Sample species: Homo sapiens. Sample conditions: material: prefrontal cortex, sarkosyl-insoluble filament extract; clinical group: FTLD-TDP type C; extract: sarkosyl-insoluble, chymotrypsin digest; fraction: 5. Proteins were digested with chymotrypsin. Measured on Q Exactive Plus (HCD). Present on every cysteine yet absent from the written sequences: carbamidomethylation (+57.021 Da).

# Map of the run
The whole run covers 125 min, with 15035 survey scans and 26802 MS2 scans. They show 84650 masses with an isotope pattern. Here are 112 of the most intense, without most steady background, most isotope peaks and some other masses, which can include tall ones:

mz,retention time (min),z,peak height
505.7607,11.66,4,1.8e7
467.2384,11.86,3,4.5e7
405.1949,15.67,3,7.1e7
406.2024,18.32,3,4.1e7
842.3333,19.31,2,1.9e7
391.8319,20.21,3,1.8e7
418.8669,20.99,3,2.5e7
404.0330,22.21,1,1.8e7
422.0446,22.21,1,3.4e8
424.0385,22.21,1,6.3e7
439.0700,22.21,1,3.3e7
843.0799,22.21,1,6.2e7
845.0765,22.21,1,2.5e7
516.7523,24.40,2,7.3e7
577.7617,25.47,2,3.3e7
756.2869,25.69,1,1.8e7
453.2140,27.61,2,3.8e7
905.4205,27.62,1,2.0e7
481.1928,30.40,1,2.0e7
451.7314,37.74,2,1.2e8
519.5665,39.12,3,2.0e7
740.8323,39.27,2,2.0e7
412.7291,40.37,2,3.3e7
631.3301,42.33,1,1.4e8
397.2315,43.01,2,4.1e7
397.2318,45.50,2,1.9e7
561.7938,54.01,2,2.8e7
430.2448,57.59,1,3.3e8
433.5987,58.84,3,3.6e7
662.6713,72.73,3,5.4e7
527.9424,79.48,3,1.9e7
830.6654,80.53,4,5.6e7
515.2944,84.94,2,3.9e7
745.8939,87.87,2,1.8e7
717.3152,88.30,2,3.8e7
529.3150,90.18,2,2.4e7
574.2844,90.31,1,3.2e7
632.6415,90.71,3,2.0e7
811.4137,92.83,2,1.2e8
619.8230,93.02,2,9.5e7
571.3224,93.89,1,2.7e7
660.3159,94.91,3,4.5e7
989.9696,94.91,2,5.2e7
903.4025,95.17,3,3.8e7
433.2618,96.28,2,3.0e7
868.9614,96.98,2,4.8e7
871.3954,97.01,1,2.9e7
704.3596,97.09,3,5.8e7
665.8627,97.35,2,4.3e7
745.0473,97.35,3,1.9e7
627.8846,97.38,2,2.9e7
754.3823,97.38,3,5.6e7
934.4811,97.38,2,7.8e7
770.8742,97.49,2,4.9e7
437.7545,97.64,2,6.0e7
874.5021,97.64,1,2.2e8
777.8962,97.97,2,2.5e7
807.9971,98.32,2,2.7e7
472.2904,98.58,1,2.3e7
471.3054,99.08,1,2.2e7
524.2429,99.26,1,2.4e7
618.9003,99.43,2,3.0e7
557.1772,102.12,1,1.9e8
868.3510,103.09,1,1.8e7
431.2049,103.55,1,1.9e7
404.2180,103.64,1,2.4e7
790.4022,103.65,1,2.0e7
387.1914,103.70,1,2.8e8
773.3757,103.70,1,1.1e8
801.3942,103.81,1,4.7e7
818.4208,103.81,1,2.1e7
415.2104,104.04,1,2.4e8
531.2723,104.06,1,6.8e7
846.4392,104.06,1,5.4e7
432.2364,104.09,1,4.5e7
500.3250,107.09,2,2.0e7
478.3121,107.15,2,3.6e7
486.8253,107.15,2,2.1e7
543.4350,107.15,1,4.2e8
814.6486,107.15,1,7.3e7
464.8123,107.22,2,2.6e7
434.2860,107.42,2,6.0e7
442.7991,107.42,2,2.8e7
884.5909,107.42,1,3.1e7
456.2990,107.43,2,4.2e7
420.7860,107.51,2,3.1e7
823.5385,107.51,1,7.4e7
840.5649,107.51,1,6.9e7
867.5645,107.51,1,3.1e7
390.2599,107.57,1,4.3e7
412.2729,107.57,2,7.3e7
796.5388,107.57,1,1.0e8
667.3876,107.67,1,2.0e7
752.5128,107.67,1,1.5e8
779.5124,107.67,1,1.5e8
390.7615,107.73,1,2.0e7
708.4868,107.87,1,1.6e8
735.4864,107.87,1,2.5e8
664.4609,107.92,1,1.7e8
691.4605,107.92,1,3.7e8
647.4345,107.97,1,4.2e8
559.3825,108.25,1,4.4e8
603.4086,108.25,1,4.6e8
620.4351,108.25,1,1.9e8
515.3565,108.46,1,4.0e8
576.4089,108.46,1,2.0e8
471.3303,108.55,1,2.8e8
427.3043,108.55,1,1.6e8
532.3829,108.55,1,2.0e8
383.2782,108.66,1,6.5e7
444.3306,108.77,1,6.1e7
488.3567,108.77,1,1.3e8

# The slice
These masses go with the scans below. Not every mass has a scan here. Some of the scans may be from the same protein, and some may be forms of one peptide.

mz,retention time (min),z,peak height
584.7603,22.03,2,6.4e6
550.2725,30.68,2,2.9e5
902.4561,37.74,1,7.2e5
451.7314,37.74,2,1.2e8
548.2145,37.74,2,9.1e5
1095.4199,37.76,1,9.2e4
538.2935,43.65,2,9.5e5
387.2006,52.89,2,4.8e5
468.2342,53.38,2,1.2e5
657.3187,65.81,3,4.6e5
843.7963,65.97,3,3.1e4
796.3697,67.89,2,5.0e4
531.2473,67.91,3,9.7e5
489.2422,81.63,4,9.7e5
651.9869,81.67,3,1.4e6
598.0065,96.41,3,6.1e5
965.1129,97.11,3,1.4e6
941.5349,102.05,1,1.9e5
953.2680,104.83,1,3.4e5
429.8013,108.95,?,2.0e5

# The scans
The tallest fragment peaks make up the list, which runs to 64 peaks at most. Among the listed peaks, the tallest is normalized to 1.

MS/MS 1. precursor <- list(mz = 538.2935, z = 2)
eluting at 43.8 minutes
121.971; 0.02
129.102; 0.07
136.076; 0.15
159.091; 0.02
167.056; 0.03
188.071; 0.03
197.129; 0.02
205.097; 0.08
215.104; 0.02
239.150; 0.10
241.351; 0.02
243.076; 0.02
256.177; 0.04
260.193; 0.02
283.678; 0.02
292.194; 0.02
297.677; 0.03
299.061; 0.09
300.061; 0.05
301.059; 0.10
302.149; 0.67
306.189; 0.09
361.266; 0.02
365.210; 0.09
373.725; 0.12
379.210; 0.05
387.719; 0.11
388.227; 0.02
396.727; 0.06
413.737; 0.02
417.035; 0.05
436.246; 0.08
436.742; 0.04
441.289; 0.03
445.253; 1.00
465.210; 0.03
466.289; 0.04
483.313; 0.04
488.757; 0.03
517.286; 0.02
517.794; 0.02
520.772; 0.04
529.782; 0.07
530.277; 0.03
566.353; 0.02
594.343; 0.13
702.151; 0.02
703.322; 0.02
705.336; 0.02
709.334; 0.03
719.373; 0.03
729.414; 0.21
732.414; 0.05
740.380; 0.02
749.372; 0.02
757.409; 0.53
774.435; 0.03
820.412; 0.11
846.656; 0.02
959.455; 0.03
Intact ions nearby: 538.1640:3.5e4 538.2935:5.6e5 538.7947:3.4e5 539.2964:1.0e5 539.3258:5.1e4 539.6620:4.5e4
First choice: VRARQYPW - 99%
Protein: Septin-8 (SEPTIN8, Q92599)
Peak labels: 205.097 y1 +W, 302.149 y2 +P, 465.210 y3 +Y, 749.372 y5 +RQ, 820.412 y6 +A, 488.757 y7++ +R, 256.177 b2 +VR, 483.313 b4 +AR, 306.189 b5++ +Q, 774.435 b6 +Y, 387.719 b6++, 436.246 b7++ +P, 239.150 b2-NH3, 466.289 b4-NH3, 594.343 b5-NH3, 297.677 b5-NH3++, 757.409 b6-NH3, 379.210 b6-NH3++, 529.782 prec-NH3++, 136.076 imm Y, 159.091 imm W

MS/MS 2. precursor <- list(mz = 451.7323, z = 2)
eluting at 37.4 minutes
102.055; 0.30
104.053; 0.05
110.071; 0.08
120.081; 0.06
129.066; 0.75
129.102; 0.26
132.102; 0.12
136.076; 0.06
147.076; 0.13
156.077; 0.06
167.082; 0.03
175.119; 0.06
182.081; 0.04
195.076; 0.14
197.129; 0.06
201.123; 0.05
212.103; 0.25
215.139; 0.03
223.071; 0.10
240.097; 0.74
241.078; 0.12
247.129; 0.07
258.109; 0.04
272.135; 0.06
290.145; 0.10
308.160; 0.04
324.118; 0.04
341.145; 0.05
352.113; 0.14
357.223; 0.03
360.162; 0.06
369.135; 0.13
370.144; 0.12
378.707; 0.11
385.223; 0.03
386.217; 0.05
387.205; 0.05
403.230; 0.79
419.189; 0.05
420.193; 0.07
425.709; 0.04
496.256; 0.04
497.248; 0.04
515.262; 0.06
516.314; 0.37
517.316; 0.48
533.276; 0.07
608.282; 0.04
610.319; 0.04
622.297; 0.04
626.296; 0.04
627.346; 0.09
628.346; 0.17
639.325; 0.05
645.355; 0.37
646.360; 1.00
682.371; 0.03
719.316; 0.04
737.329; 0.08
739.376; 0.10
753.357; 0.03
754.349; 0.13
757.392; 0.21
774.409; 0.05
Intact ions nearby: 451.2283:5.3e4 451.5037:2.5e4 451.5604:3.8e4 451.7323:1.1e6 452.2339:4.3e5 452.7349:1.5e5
First choice: QEEIRDL - 98%
Protein: Kinesin-like protein KIF3B (KIF3B, O15066) (or a close relative)
Peak labels: 132.102 y1 +L, 247.129 y2 +D, 403.230 y3 +R, 516.314 y4 +I, 645.355 y5 +E, 258.109 b2 +QE, 385.223 y3-H2O, 627.346 y5-H2O, 240.097 b2-H2O, 753.357 b6-H2O, 102.055 imm E

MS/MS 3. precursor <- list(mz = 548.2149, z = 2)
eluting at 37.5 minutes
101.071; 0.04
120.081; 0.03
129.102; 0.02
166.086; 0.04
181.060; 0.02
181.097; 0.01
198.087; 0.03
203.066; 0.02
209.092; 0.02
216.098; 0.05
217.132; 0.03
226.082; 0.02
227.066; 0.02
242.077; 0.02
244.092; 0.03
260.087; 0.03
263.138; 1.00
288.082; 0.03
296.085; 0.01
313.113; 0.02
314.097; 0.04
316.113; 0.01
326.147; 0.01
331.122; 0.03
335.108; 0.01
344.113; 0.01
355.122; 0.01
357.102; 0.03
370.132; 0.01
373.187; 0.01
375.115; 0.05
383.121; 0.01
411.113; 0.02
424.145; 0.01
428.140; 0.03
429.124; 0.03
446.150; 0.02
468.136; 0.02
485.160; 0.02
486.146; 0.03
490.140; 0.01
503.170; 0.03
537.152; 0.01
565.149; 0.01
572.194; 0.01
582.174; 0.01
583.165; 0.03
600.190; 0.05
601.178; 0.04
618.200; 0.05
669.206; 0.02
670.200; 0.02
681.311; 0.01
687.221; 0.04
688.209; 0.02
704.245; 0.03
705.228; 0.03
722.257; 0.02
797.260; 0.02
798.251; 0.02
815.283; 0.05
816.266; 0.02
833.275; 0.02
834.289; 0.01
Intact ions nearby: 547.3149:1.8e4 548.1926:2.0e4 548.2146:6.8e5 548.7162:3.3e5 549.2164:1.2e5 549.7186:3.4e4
First choice: QDSDGDSQPF - 99%
Protein: Septin-8 (SEPTIN8, Q92599)
Peak labels: 166.086 y1 +F, 263.138 y2 +P, 244.092 b2 +QD, 331.122 b3 +S, 446.150 b4 +D, 503.170 b5 +G, 618.200 b6 +D, 705.228 b7 +S, 373.187 y3-H2O, 226.082 b2-H2O, 227.066 b2-NH3, 313.113 b3-H2O, 314.097 b3-NH3, 428.140 b4-H2O, 429.124 b4-NH3, 485.160 b5-H2O, 486.146 b5-NH3, 600.190 b6-H2O, 601.178 b6-NH3, 687.221 b7-H2O, 688.209 b7-NH3, 815.283 b8-H2O, 816.266 b8-NH3, 101.071 a1, 216.098 a2, 203.066 int. DS, 242.077 int. SDG-H2O, 260.087 int. SDG, 288.082 int. DGD, 375.115 int. DSDG, 120.081 imm F

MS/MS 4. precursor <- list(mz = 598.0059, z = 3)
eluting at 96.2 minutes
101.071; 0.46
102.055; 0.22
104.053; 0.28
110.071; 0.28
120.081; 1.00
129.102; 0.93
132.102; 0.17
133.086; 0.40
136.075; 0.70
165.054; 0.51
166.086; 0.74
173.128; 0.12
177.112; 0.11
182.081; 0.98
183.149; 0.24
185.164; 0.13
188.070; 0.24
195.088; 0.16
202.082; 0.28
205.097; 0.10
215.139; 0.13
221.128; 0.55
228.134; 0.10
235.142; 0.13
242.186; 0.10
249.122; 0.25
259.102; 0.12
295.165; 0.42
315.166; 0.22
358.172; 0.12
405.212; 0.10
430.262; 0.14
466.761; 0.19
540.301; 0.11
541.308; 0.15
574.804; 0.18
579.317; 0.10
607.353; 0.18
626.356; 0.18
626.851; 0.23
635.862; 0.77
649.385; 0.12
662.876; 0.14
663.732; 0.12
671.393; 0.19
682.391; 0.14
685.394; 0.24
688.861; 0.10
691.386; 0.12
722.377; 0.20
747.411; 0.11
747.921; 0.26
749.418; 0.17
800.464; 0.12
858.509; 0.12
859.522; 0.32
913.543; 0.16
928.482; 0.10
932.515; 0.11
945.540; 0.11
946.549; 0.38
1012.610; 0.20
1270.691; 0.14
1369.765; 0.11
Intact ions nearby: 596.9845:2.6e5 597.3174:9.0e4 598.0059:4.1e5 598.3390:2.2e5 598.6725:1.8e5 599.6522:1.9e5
First choice: KIKIMGELVSNGVQIY - 99%
Protein: Septin-8 (SEPTIN8, Q92599)
Peak labels: 182.081 y1 +Y, 295.165 y2 +I, 579.317 y5 +GVQ, 242.186 b2 +KI, 800.464 b7, 913.543 b8 +L, 1012.610 b9 +V, 607.353 b11++ +SN, 635.862 b12++ +G, 1369.765 b13 +V, 685.394 b13++, 749.418 b14++ +Q, 405.212 y3-H2O, 626.851 b12-H2O++, 259.102 int. SNG, 358.172 int. VSNG, 101.071 imm Q, 102.055 imm E, 104.053 imm M, 136.075 imm Y

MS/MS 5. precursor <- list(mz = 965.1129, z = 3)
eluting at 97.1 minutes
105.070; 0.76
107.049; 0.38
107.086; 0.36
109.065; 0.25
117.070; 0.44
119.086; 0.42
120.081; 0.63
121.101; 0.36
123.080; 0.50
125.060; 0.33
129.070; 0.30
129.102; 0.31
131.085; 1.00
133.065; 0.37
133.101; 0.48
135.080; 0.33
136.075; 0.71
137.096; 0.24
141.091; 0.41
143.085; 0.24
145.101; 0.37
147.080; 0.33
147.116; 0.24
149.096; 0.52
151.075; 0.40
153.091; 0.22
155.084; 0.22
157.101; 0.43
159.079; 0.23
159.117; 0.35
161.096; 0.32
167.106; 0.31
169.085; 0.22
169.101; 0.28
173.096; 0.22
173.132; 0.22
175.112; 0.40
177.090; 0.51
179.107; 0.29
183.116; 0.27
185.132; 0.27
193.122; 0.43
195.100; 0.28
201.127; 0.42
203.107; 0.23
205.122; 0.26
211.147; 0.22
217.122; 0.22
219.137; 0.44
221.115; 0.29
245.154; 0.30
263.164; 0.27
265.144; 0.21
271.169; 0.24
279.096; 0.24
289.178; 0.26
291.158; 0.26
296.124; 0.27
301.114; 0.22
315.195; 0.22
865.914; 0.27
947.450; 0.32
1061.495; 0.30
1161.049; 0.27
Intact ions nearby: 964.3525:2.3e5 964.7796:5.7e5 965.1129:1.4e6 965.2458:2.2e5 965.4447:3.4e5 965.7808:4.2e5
First choice: GDQINKDESYRPIVDYIDAQFENY at M+1 - 85% / something unlisted - 15%
Protein: Septin-8 (SEPTIN8, Q92599)
Peak labels: 296.124 y2 +NY, 301.114 b3 +GDQ, 865.914 b15++, 947.450 b16++ +Y, 1061.495 b18++ +ID, 1161.049 b20++ +AQ, 279.096 y2-NH3, 120.081 imm F, 136.075 imm Y

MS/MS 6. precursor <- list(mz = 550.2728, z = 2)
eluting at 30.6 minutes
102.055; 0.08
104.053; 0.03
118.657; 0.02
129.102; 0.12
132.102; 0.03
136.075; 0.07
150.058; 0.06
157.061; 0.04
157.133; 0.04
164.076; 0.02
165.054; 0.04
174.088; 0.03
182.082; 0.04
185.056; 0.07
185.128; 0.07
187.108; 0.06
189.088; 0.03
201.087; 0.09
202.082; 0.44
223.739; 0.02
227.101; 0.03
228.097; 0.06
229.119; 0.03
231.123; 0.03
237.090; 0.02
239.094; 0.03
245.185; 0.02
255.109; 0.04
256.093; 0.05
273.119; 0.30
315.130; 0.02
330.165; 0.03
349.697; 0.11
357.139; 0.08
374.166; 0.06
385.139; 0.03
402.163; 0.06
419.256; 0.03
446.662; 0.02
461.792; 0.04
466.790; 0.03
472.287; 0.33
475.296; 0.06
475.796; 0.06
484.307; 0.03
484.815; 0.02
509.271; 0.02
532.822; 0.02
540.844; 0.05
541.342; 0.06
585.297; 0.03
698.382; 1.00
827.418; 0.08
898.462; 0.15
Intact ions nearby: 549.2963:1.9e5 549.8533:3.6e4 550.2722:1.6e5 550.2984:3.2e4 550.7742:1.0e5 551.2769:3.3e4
First choice: SNAEPEPRSL - 99%
Protein: Septin-8 (SEPTIN8, Q92599)
Peak labels: 132.102 y1 +L, 472.287 y4 +PRS, 698.382 y6 +PE, 349.697 y6++, 827.418 y7 +E, 898.462 y8 +A, 202.082 b2 +SN, 273.119 b3 +A, 402.163 b4 +E, 185.056 b2-NH3, 255.109 b3-H2O, 256.093 b3-NH3, 385.139 b4-NH3, 174.088 a2, 374.166 a4, 201.087 int. AE, 227.101 int. EP, 315.130 int. NAE, 102.055 imm E

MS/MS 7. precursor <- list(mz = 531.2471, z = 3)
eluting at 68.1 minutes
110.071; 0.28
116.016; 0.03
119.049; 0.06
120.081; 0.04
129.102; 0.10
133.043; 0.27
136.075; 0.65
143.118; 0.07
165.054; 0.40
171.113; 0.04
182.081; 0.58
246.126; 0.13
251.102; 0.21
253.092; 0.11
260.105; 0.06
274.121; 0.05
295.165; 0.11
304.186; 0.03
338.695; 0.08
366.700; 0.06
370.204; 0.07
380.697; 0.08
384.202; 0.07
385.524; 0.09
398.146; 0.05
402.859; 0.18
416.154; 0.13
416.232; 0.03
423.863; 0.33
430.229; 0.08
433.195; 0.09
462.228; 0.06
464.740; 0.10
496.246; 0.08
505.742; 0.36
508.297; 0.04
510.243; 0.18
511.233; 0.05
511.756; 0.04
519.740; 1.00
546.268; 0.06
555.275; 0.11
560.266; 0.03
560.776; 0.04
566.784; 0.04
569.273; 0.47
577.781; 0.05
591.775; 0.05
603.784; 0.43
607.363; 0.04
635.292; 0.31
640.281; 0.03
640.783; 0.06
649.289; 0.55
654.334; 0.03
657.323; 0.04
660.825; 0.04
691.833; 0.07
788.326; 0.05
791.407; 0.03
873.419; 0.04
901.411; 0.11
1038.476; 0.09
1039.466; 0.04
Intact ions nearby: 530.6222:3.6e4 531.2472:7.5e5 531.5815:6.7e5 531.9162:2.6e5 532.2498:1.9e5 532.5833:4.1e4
First choice: DYHDTRIHVCLY - 99%
Protein: Septin-8 (SEPTIN8, Q92599)
Peak labels: 182.081 y1 +Y, 295.165 y2 +L, 657.323 y10++, 416.154 b3 +DYH, 788.326 b6 +DTR, 901.411 b7 +I, 1038.476 b8 +H, 519.740 b8++, 569.273 b9++ +V, 649.289 b10++ +C, 398.146 b3-H2O, 560.266 b9-H2O++, 640.281 b10-H2O++, 251.102 a2, 873.419 a7, 246.126 int. CL-CO, 253.092 int. HD, 260.105 int. VC, 274.121 int. CL, 508.297 int. TRIH, 510.243 int. HDTR, 110.071 imm H, 133.043 imm C(cam), 136.075 imm Y

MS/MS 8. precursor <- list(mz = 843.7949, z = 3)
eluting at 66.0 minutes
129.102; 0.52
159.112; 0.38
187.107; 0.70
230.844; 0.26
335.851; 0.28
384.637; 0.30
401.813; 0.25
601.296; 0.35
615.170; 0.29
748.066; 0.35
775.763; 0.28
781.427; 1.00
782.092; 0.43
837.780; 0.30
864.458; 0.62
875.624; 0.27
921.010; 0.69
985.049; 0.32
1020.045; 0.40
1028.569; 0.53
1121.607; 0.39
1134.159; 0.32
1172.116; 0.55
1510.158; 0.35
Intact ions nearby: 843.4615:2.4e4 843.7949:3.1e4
First choice: SVTAN(+0.98)SKIVVVTAGVRQQEGESRL - 85% / something unlisted - 15%
Protein: L-lactate dehydrogenase B chain (LDHB, P07195)
Peak labels: 864.458 y16++, 921.010 y17++ +I, 1028.569 y19++ +SK, 748.066 y21+++ +AN(+0.98), 1172.116 y22++ +T, 187.107 b2 +SV, 985.049 b19++, 1121.607 b22++ +GES, 1020.045 y19-NH3++, 159.112 a2, 837.780 prec-H2O+++

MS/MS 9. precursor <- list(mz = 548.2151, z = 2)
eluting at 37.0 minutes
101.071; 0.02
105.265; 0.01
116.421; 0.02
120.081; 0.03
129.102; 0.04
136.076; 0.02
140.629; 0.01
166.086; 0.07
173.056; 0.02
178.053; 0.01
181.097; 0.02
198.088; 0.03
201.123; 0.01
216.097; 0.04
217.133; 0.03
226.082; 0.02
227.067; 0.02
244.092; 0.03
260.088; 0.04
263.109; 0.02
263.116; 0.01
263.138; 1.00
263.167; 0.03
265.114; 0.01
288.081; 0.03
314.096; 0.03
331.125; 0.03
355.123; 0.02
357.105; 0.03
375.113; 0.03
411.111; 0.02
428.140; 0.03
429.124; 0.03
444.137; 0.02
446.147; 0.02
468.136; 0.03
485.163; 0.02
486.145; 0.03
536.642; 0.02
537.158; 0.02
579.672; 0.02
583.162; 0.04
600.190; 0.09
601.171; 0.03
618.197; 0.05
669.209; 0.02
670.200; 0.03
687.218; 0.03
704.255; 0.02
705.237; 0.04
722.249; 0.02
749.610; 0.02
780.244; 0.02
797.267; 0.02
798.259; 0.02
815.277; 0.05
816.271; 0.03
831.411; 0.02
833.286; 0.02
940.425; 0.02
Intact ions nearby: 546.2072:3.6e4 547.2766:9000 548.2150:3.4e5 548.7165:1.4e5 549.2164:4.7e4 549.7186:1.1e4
The same precursor as scan 3. The peaks in common include scan 3's b2, b3, b4, b6, b7, y1 and y2.
First choice: QDSDGDSQPF - 99%
Protein: Septin-8 (SEPTIN8, Q92599)
Peak labels: 166.086 y1 +F, 263.138 y2 +P, 244.092 b2 +QD, 331.125 b3 +S, 446.147 b4 +D, 618.197 b6 +GD, 705.237 b7 +S, 833.286 b8 +Q, 226.082 b2-H2O, 227.067 b2-NH3, 314.096 b3-NH3, 428.140 b4-H2O, 429.124 b4-NH3, 485.163 b5-H2O, 486.145 b5-NH3, 600.190 b6-H2O, 601.171 b6-NH3, 687.218 b7-H2O, 815.277 b8-H2O, 816.271 b8-NH3, 101.071 a1, 216.097 a2, 173.056 int. DG, 260.088 int. SDG, 288.081 int. DGD, 375.113 int. DSDG, 120.081 imm F

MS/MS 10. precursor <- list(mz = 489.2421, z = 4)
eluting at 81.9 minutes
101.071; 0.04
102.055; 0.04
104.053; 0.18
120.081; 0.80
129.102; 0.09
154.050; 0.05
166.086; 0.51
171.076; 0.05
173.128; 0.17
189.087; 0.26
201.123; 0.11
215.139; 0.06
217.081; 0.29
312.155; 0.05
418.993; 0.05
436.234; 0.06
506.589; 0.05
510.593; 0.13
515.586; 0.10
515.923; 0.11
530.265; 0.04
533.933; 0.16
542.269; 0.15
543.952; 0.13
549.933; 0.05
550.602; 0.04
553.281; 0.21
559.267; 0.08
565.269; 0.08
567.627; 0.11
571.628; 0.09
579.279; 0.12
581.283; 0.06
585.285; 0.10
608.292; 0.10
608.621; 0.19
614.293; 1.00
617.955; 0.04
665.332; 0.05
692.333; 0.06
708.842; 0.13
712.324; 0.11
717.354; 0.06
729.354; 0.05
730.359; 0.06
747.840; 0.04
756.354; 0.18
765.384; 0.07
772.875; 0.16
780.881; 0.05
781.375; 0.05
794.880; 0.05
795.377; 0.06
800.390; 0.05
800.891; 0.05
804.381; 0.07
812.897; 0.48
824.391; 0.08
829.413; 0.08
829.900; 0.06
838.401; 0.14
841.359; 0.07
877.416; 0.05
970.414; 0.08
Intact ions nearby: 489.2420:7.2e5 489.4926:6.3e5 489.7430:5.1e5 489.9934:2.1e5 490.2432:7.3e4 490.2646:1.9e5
First choice: LSELQRKEEEMRQMF - 99%
Protein: Septin-8 (SEPTIN8, Q92599)
Peak labels: 166.086 y1 +F, 581.283 y4 +RQM, 712.324 y5 +M, 841.359 y6 +E, 970.414 y7 +E, 692.333 y10++ +RKE, 756.354 y11++ +Q, 812.897 y12++ +L, 542.269 y12+++, 877.416 y13++ +E, 585.285 y13+++, 614.293 y14+++ +S, 201.123 b2 +LS, 765.384 b12++, 510.593 b12+++, 829.413 b13++ +Q, 553.281 b13+++, 747.840 y11-NH3++, 804.381 y12-NH3++, 312.155 b3-H2O, 173.128 a2, 189.087 int. SE-CO, 217.081 int. SE, 101.071 imm Q, 102.055 imm E, 104.053 imm M, 120.081 imm F

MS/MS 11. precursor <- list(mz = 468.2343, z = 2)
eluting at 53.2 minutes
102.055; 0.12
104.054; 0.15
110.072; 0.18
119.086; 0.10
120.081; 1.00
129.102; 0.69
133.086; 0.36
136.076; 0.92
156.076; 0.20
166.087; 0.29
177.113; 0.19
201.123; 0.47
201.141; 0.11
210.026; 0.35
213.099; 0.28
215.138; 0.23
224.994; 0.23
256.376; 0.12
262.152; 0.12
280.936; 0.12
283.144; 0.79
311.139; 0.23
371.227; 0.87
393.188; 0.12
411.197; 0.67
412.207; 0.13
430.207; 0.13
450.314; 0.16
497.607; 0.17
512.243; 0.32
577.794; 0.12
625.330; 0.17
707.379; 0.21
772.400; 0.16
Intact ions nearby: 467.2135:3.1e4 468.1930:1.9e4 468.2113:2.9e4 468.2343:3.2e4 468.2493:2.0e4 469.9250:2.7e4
First choice: YFITPTGH - 99%
Protein: Septin-8 (SEPTIN8, Q92599)
Peak labels: 156.076 y1 +H, 213.099 y2 +G, 411.197 y4 +PT, 512.243 y5 +T, 625.330 y6 +I, 772.400 y7 +F, 311.139 b2 +YF, 393.188 y4-H2O, 283.144 a2, 215.138 int. IT, 110.072 imm H, 120.081 imm F, 136.076 imm Y

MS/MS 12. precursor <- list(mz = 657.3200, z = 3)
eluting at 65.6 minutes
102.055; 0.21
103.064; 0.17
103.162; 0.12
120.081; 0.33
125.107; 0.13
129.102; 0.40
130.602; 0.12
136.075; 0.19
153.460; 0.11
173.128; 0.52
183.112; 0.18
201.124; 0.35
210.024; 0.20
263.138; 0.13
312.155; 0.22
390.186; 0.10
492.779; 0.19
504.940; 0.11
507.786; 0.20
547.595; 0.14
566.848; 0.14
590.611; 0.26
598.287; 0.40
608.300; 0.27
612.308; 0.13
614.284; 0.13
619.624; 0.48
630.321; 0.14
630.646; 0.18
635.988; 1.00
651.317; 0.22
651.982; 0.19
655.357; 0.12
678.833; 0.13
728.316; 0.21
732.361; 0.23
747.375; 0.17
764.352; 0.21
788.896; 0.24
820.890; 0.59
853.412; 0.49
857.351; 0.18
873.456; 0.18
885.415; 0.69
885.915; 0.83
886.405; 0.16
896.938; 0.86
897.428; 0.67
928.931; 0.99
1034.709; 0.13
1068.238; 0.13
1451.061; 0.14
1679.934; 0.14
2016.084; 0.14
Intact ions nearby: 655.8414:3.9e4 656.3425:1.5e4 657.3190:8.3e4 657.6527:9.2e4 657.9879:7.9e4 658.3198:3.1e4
Relative to scan 10, the neutral mass is about 16.00 Da heavier. Shared peaks include scan 10's b2. Moved by the same mass, divided by the ion's charge: that scan's y5 to 728.316, y6 to 857.351, y11++ to 764.352, y12++ to 820.890, y12+++ to 547.595.
First choice: LSELQRKEEEMRQM(+15.99)F - 55% / LSELQRKEEEM(+15.99)RQMF - 45%
Same sequence; the site is what is uncertain.
Protein: Septin-8 (SEPTIN8, Q92599)
Peak labels under the best match: 728.316 y5, 857.351 y6 +E, 764.352 y11++, 820.890 y12++ +L, 547.595 y12+++, 885.415 y13++ +E, 590.611 y13+++, 928.931 y14++ +S, 619.624 y14+++, 201.124 b2 +LS, 492.779 b8++, 788.896 y12-CH4SO++, 853.412 y13-CH4SO++, 896.938 y14-CH4SO++, 183.112 b2-H2O, 312.155 b3-H2O, 678.833 b11-NH3++, 173.128 a2, 635.988 prec-CH4SO+++, 651.317 prec-H2O+++, 102.055 imm E, 120.081 imm F, 885.915 y13++ isotope

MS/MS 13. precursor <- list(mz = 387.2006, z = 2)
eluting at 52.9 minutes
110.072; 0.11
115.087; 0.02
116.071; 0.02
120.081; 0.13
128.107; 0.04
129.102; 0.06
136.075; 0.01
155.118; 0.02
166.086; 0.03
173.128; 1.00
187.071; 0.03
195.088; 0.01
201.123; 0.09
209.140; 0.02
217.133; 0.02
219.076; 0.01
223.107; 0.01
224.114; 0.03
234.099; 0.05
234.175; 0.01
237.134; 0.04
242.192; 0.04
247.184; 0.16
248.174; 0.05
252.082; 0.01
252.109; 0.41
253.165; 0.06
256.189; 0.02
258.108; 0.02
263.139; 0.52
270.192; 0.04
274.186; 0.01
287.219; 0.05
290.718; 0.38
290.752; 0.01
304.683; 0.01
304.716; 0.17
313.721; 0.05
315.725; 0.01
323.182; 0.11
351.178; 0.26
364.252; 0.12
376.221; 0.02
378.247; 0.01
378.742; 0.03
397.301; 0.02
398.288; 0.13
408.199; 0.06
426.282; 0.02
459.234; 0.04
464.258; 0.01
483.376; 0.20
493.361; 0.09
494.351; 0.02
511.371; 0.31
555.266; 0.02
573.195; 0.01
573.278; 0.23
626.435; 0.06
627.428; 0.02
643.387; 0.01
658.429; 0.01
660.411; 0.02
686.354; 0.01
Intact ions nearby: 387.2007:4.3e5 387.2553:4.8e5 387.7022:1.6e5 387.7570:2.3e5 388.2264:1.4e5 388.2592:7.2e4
First choice: SLGGHVGF - 99%
Protein: Septin-8 (SEPTIN8, Q92599)
Peak labels: 166.086 y1 +F, 223.107 y2 +G, 459.234 y4 +HV, 573.278 y6 +GG, 201.123 b2 +SL, 173.128 a2, 252.109 int. GGH, 351.178 int. GGHV, 110.072 imm H, 120.081 imm F

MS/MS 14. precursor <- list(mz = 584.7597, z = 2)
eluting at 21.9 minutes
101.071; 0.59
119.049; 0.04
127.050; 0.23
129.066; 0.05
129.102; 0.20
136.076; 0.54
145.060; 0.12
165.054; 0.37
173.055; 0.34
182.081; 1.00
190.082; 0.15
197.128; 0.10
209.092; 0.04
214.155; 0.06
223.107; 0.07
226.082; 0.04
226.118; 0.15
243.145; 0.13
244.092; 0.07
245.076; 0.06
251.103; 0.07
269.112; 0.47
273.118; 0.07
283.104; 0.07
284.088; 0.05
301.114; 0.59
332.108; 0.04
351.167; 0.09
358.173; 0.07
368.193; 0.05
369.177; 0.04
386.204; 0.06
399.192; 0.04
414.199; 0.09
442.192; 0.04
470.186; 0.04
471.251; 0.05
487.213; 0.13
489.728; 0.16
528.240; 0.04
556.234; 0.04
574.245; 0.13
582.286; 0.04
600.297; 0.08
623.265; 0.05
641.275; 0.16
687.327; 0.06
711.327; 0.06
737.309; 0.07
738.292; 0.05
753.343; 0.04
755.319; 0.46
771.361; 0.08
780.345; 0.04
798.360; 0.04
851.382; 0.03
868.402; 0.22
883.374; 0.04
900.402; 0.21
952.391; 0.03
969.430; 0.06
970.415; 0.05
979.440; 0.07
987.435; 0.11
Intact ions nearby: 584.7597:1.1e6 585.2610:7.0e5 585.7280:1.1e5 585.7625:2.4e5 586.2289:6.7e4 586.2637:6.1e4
First choice: GDQINKDESY - 95%
Protein: Septin-8 (SEPTIN8, Q92599)
Peak labels: 182.081 y1 +Y, 269.112 y2 +S, 641.275 y5 +KDE, 755.319 y6 +N, 868.402 y7 +I, 173.055 b2 +GD, 301.114 b3 +Q, 414.199 b4 +I, 528.240 b5 +N, 771.361 b7 +KD, 900.402 b8 +E, 987.435 b9 +S, 251.103 y2-H2O, 623.265 y5-H2O, 737.309 y6-H2O, 738.292 y6-NH3, 851.382 y7-NH3, 979.440 y8-NH3, 489.728 y8-H2O++, 283.104 b3-H2O, 284.088 b3-NH3, 753.343 b7-H2O, 883.374 b8-NH3, 442.192 b8-NH3++, 969.430 b9-H2O, 970.415 b9-NH3, 145.060 a2, 273.118 a3, 386.204 a4, 243.145 int. NK, 244.092 int. DQ, 245.076 int. DE, 332.108 int. DES, 358.173 int. NKD, 471.251 int. INKD, 487.213 int. NKDE, 101.071 imm Q, 136.076 imm Y

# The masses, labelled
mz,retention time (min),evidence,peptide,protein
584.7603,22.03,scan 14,GDQINKDESY,SEPTIN8
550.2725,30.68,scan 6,SNAEPEPRSL,SEPTIN8
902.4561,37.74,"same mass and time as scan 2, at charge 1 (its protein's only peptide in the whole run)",QEEIRDL,KIF3B (or a close relative) (rests on one peptide)
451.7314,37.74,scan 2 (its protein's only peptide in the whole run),QEEIRDL,KIF3B (or a close relative) (rests on one peptide)
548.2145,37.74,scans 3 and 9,QDSDGDSQPF,SEPTIN8
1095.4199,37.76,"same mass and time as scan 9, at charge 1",QDSDGDSQPF,SEPTIN8
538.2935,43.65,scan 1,VRARQYPW,SEPTIN8
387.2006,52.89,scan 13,SLGGHVGF,SEPTIN8
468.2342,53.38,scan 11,YFITPTGH,SEPTIN8
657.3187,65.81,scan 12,LSELQRKEEEMRQM(+15.99)F (site uncertain),SEPTIN8
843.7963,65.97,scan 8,SVTAN(+0.98)SKIVVVTAGVRQQEGESRL,LDHB
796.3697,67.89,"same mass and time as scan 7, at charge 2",DYHDTRIHVCLY,SEPTIN8
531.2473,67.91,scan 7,DYHDTRIHVCLY,SEPTIN8
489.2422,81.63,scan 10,LSELQRKEEEMRQMF,SEPTIN8
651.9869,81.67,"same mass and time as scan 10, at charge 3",LSELQRKEEEMRQMF,SEPTIN8
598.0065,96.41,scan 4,KIKIMGELVSNGVQIY,SEPTIN8
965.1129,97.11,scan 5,GDQINKDESYRPIVDYIDAQFENY at M+1,SEPTIN8
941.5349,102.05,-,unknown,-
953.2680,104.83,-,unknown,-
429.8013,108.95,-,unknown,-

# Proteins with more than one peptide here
- Scans 1, 3, 4, 5, 6, 7, 9, 10, 11, 12, 13 and 14: 10 peptides of Septin-8 (SEPTIN8, Q92599). These scans cover residues 10-27, 108-131, 144-162, 200-215, 253-260, 311-320 and 334-348 of its 483 residues.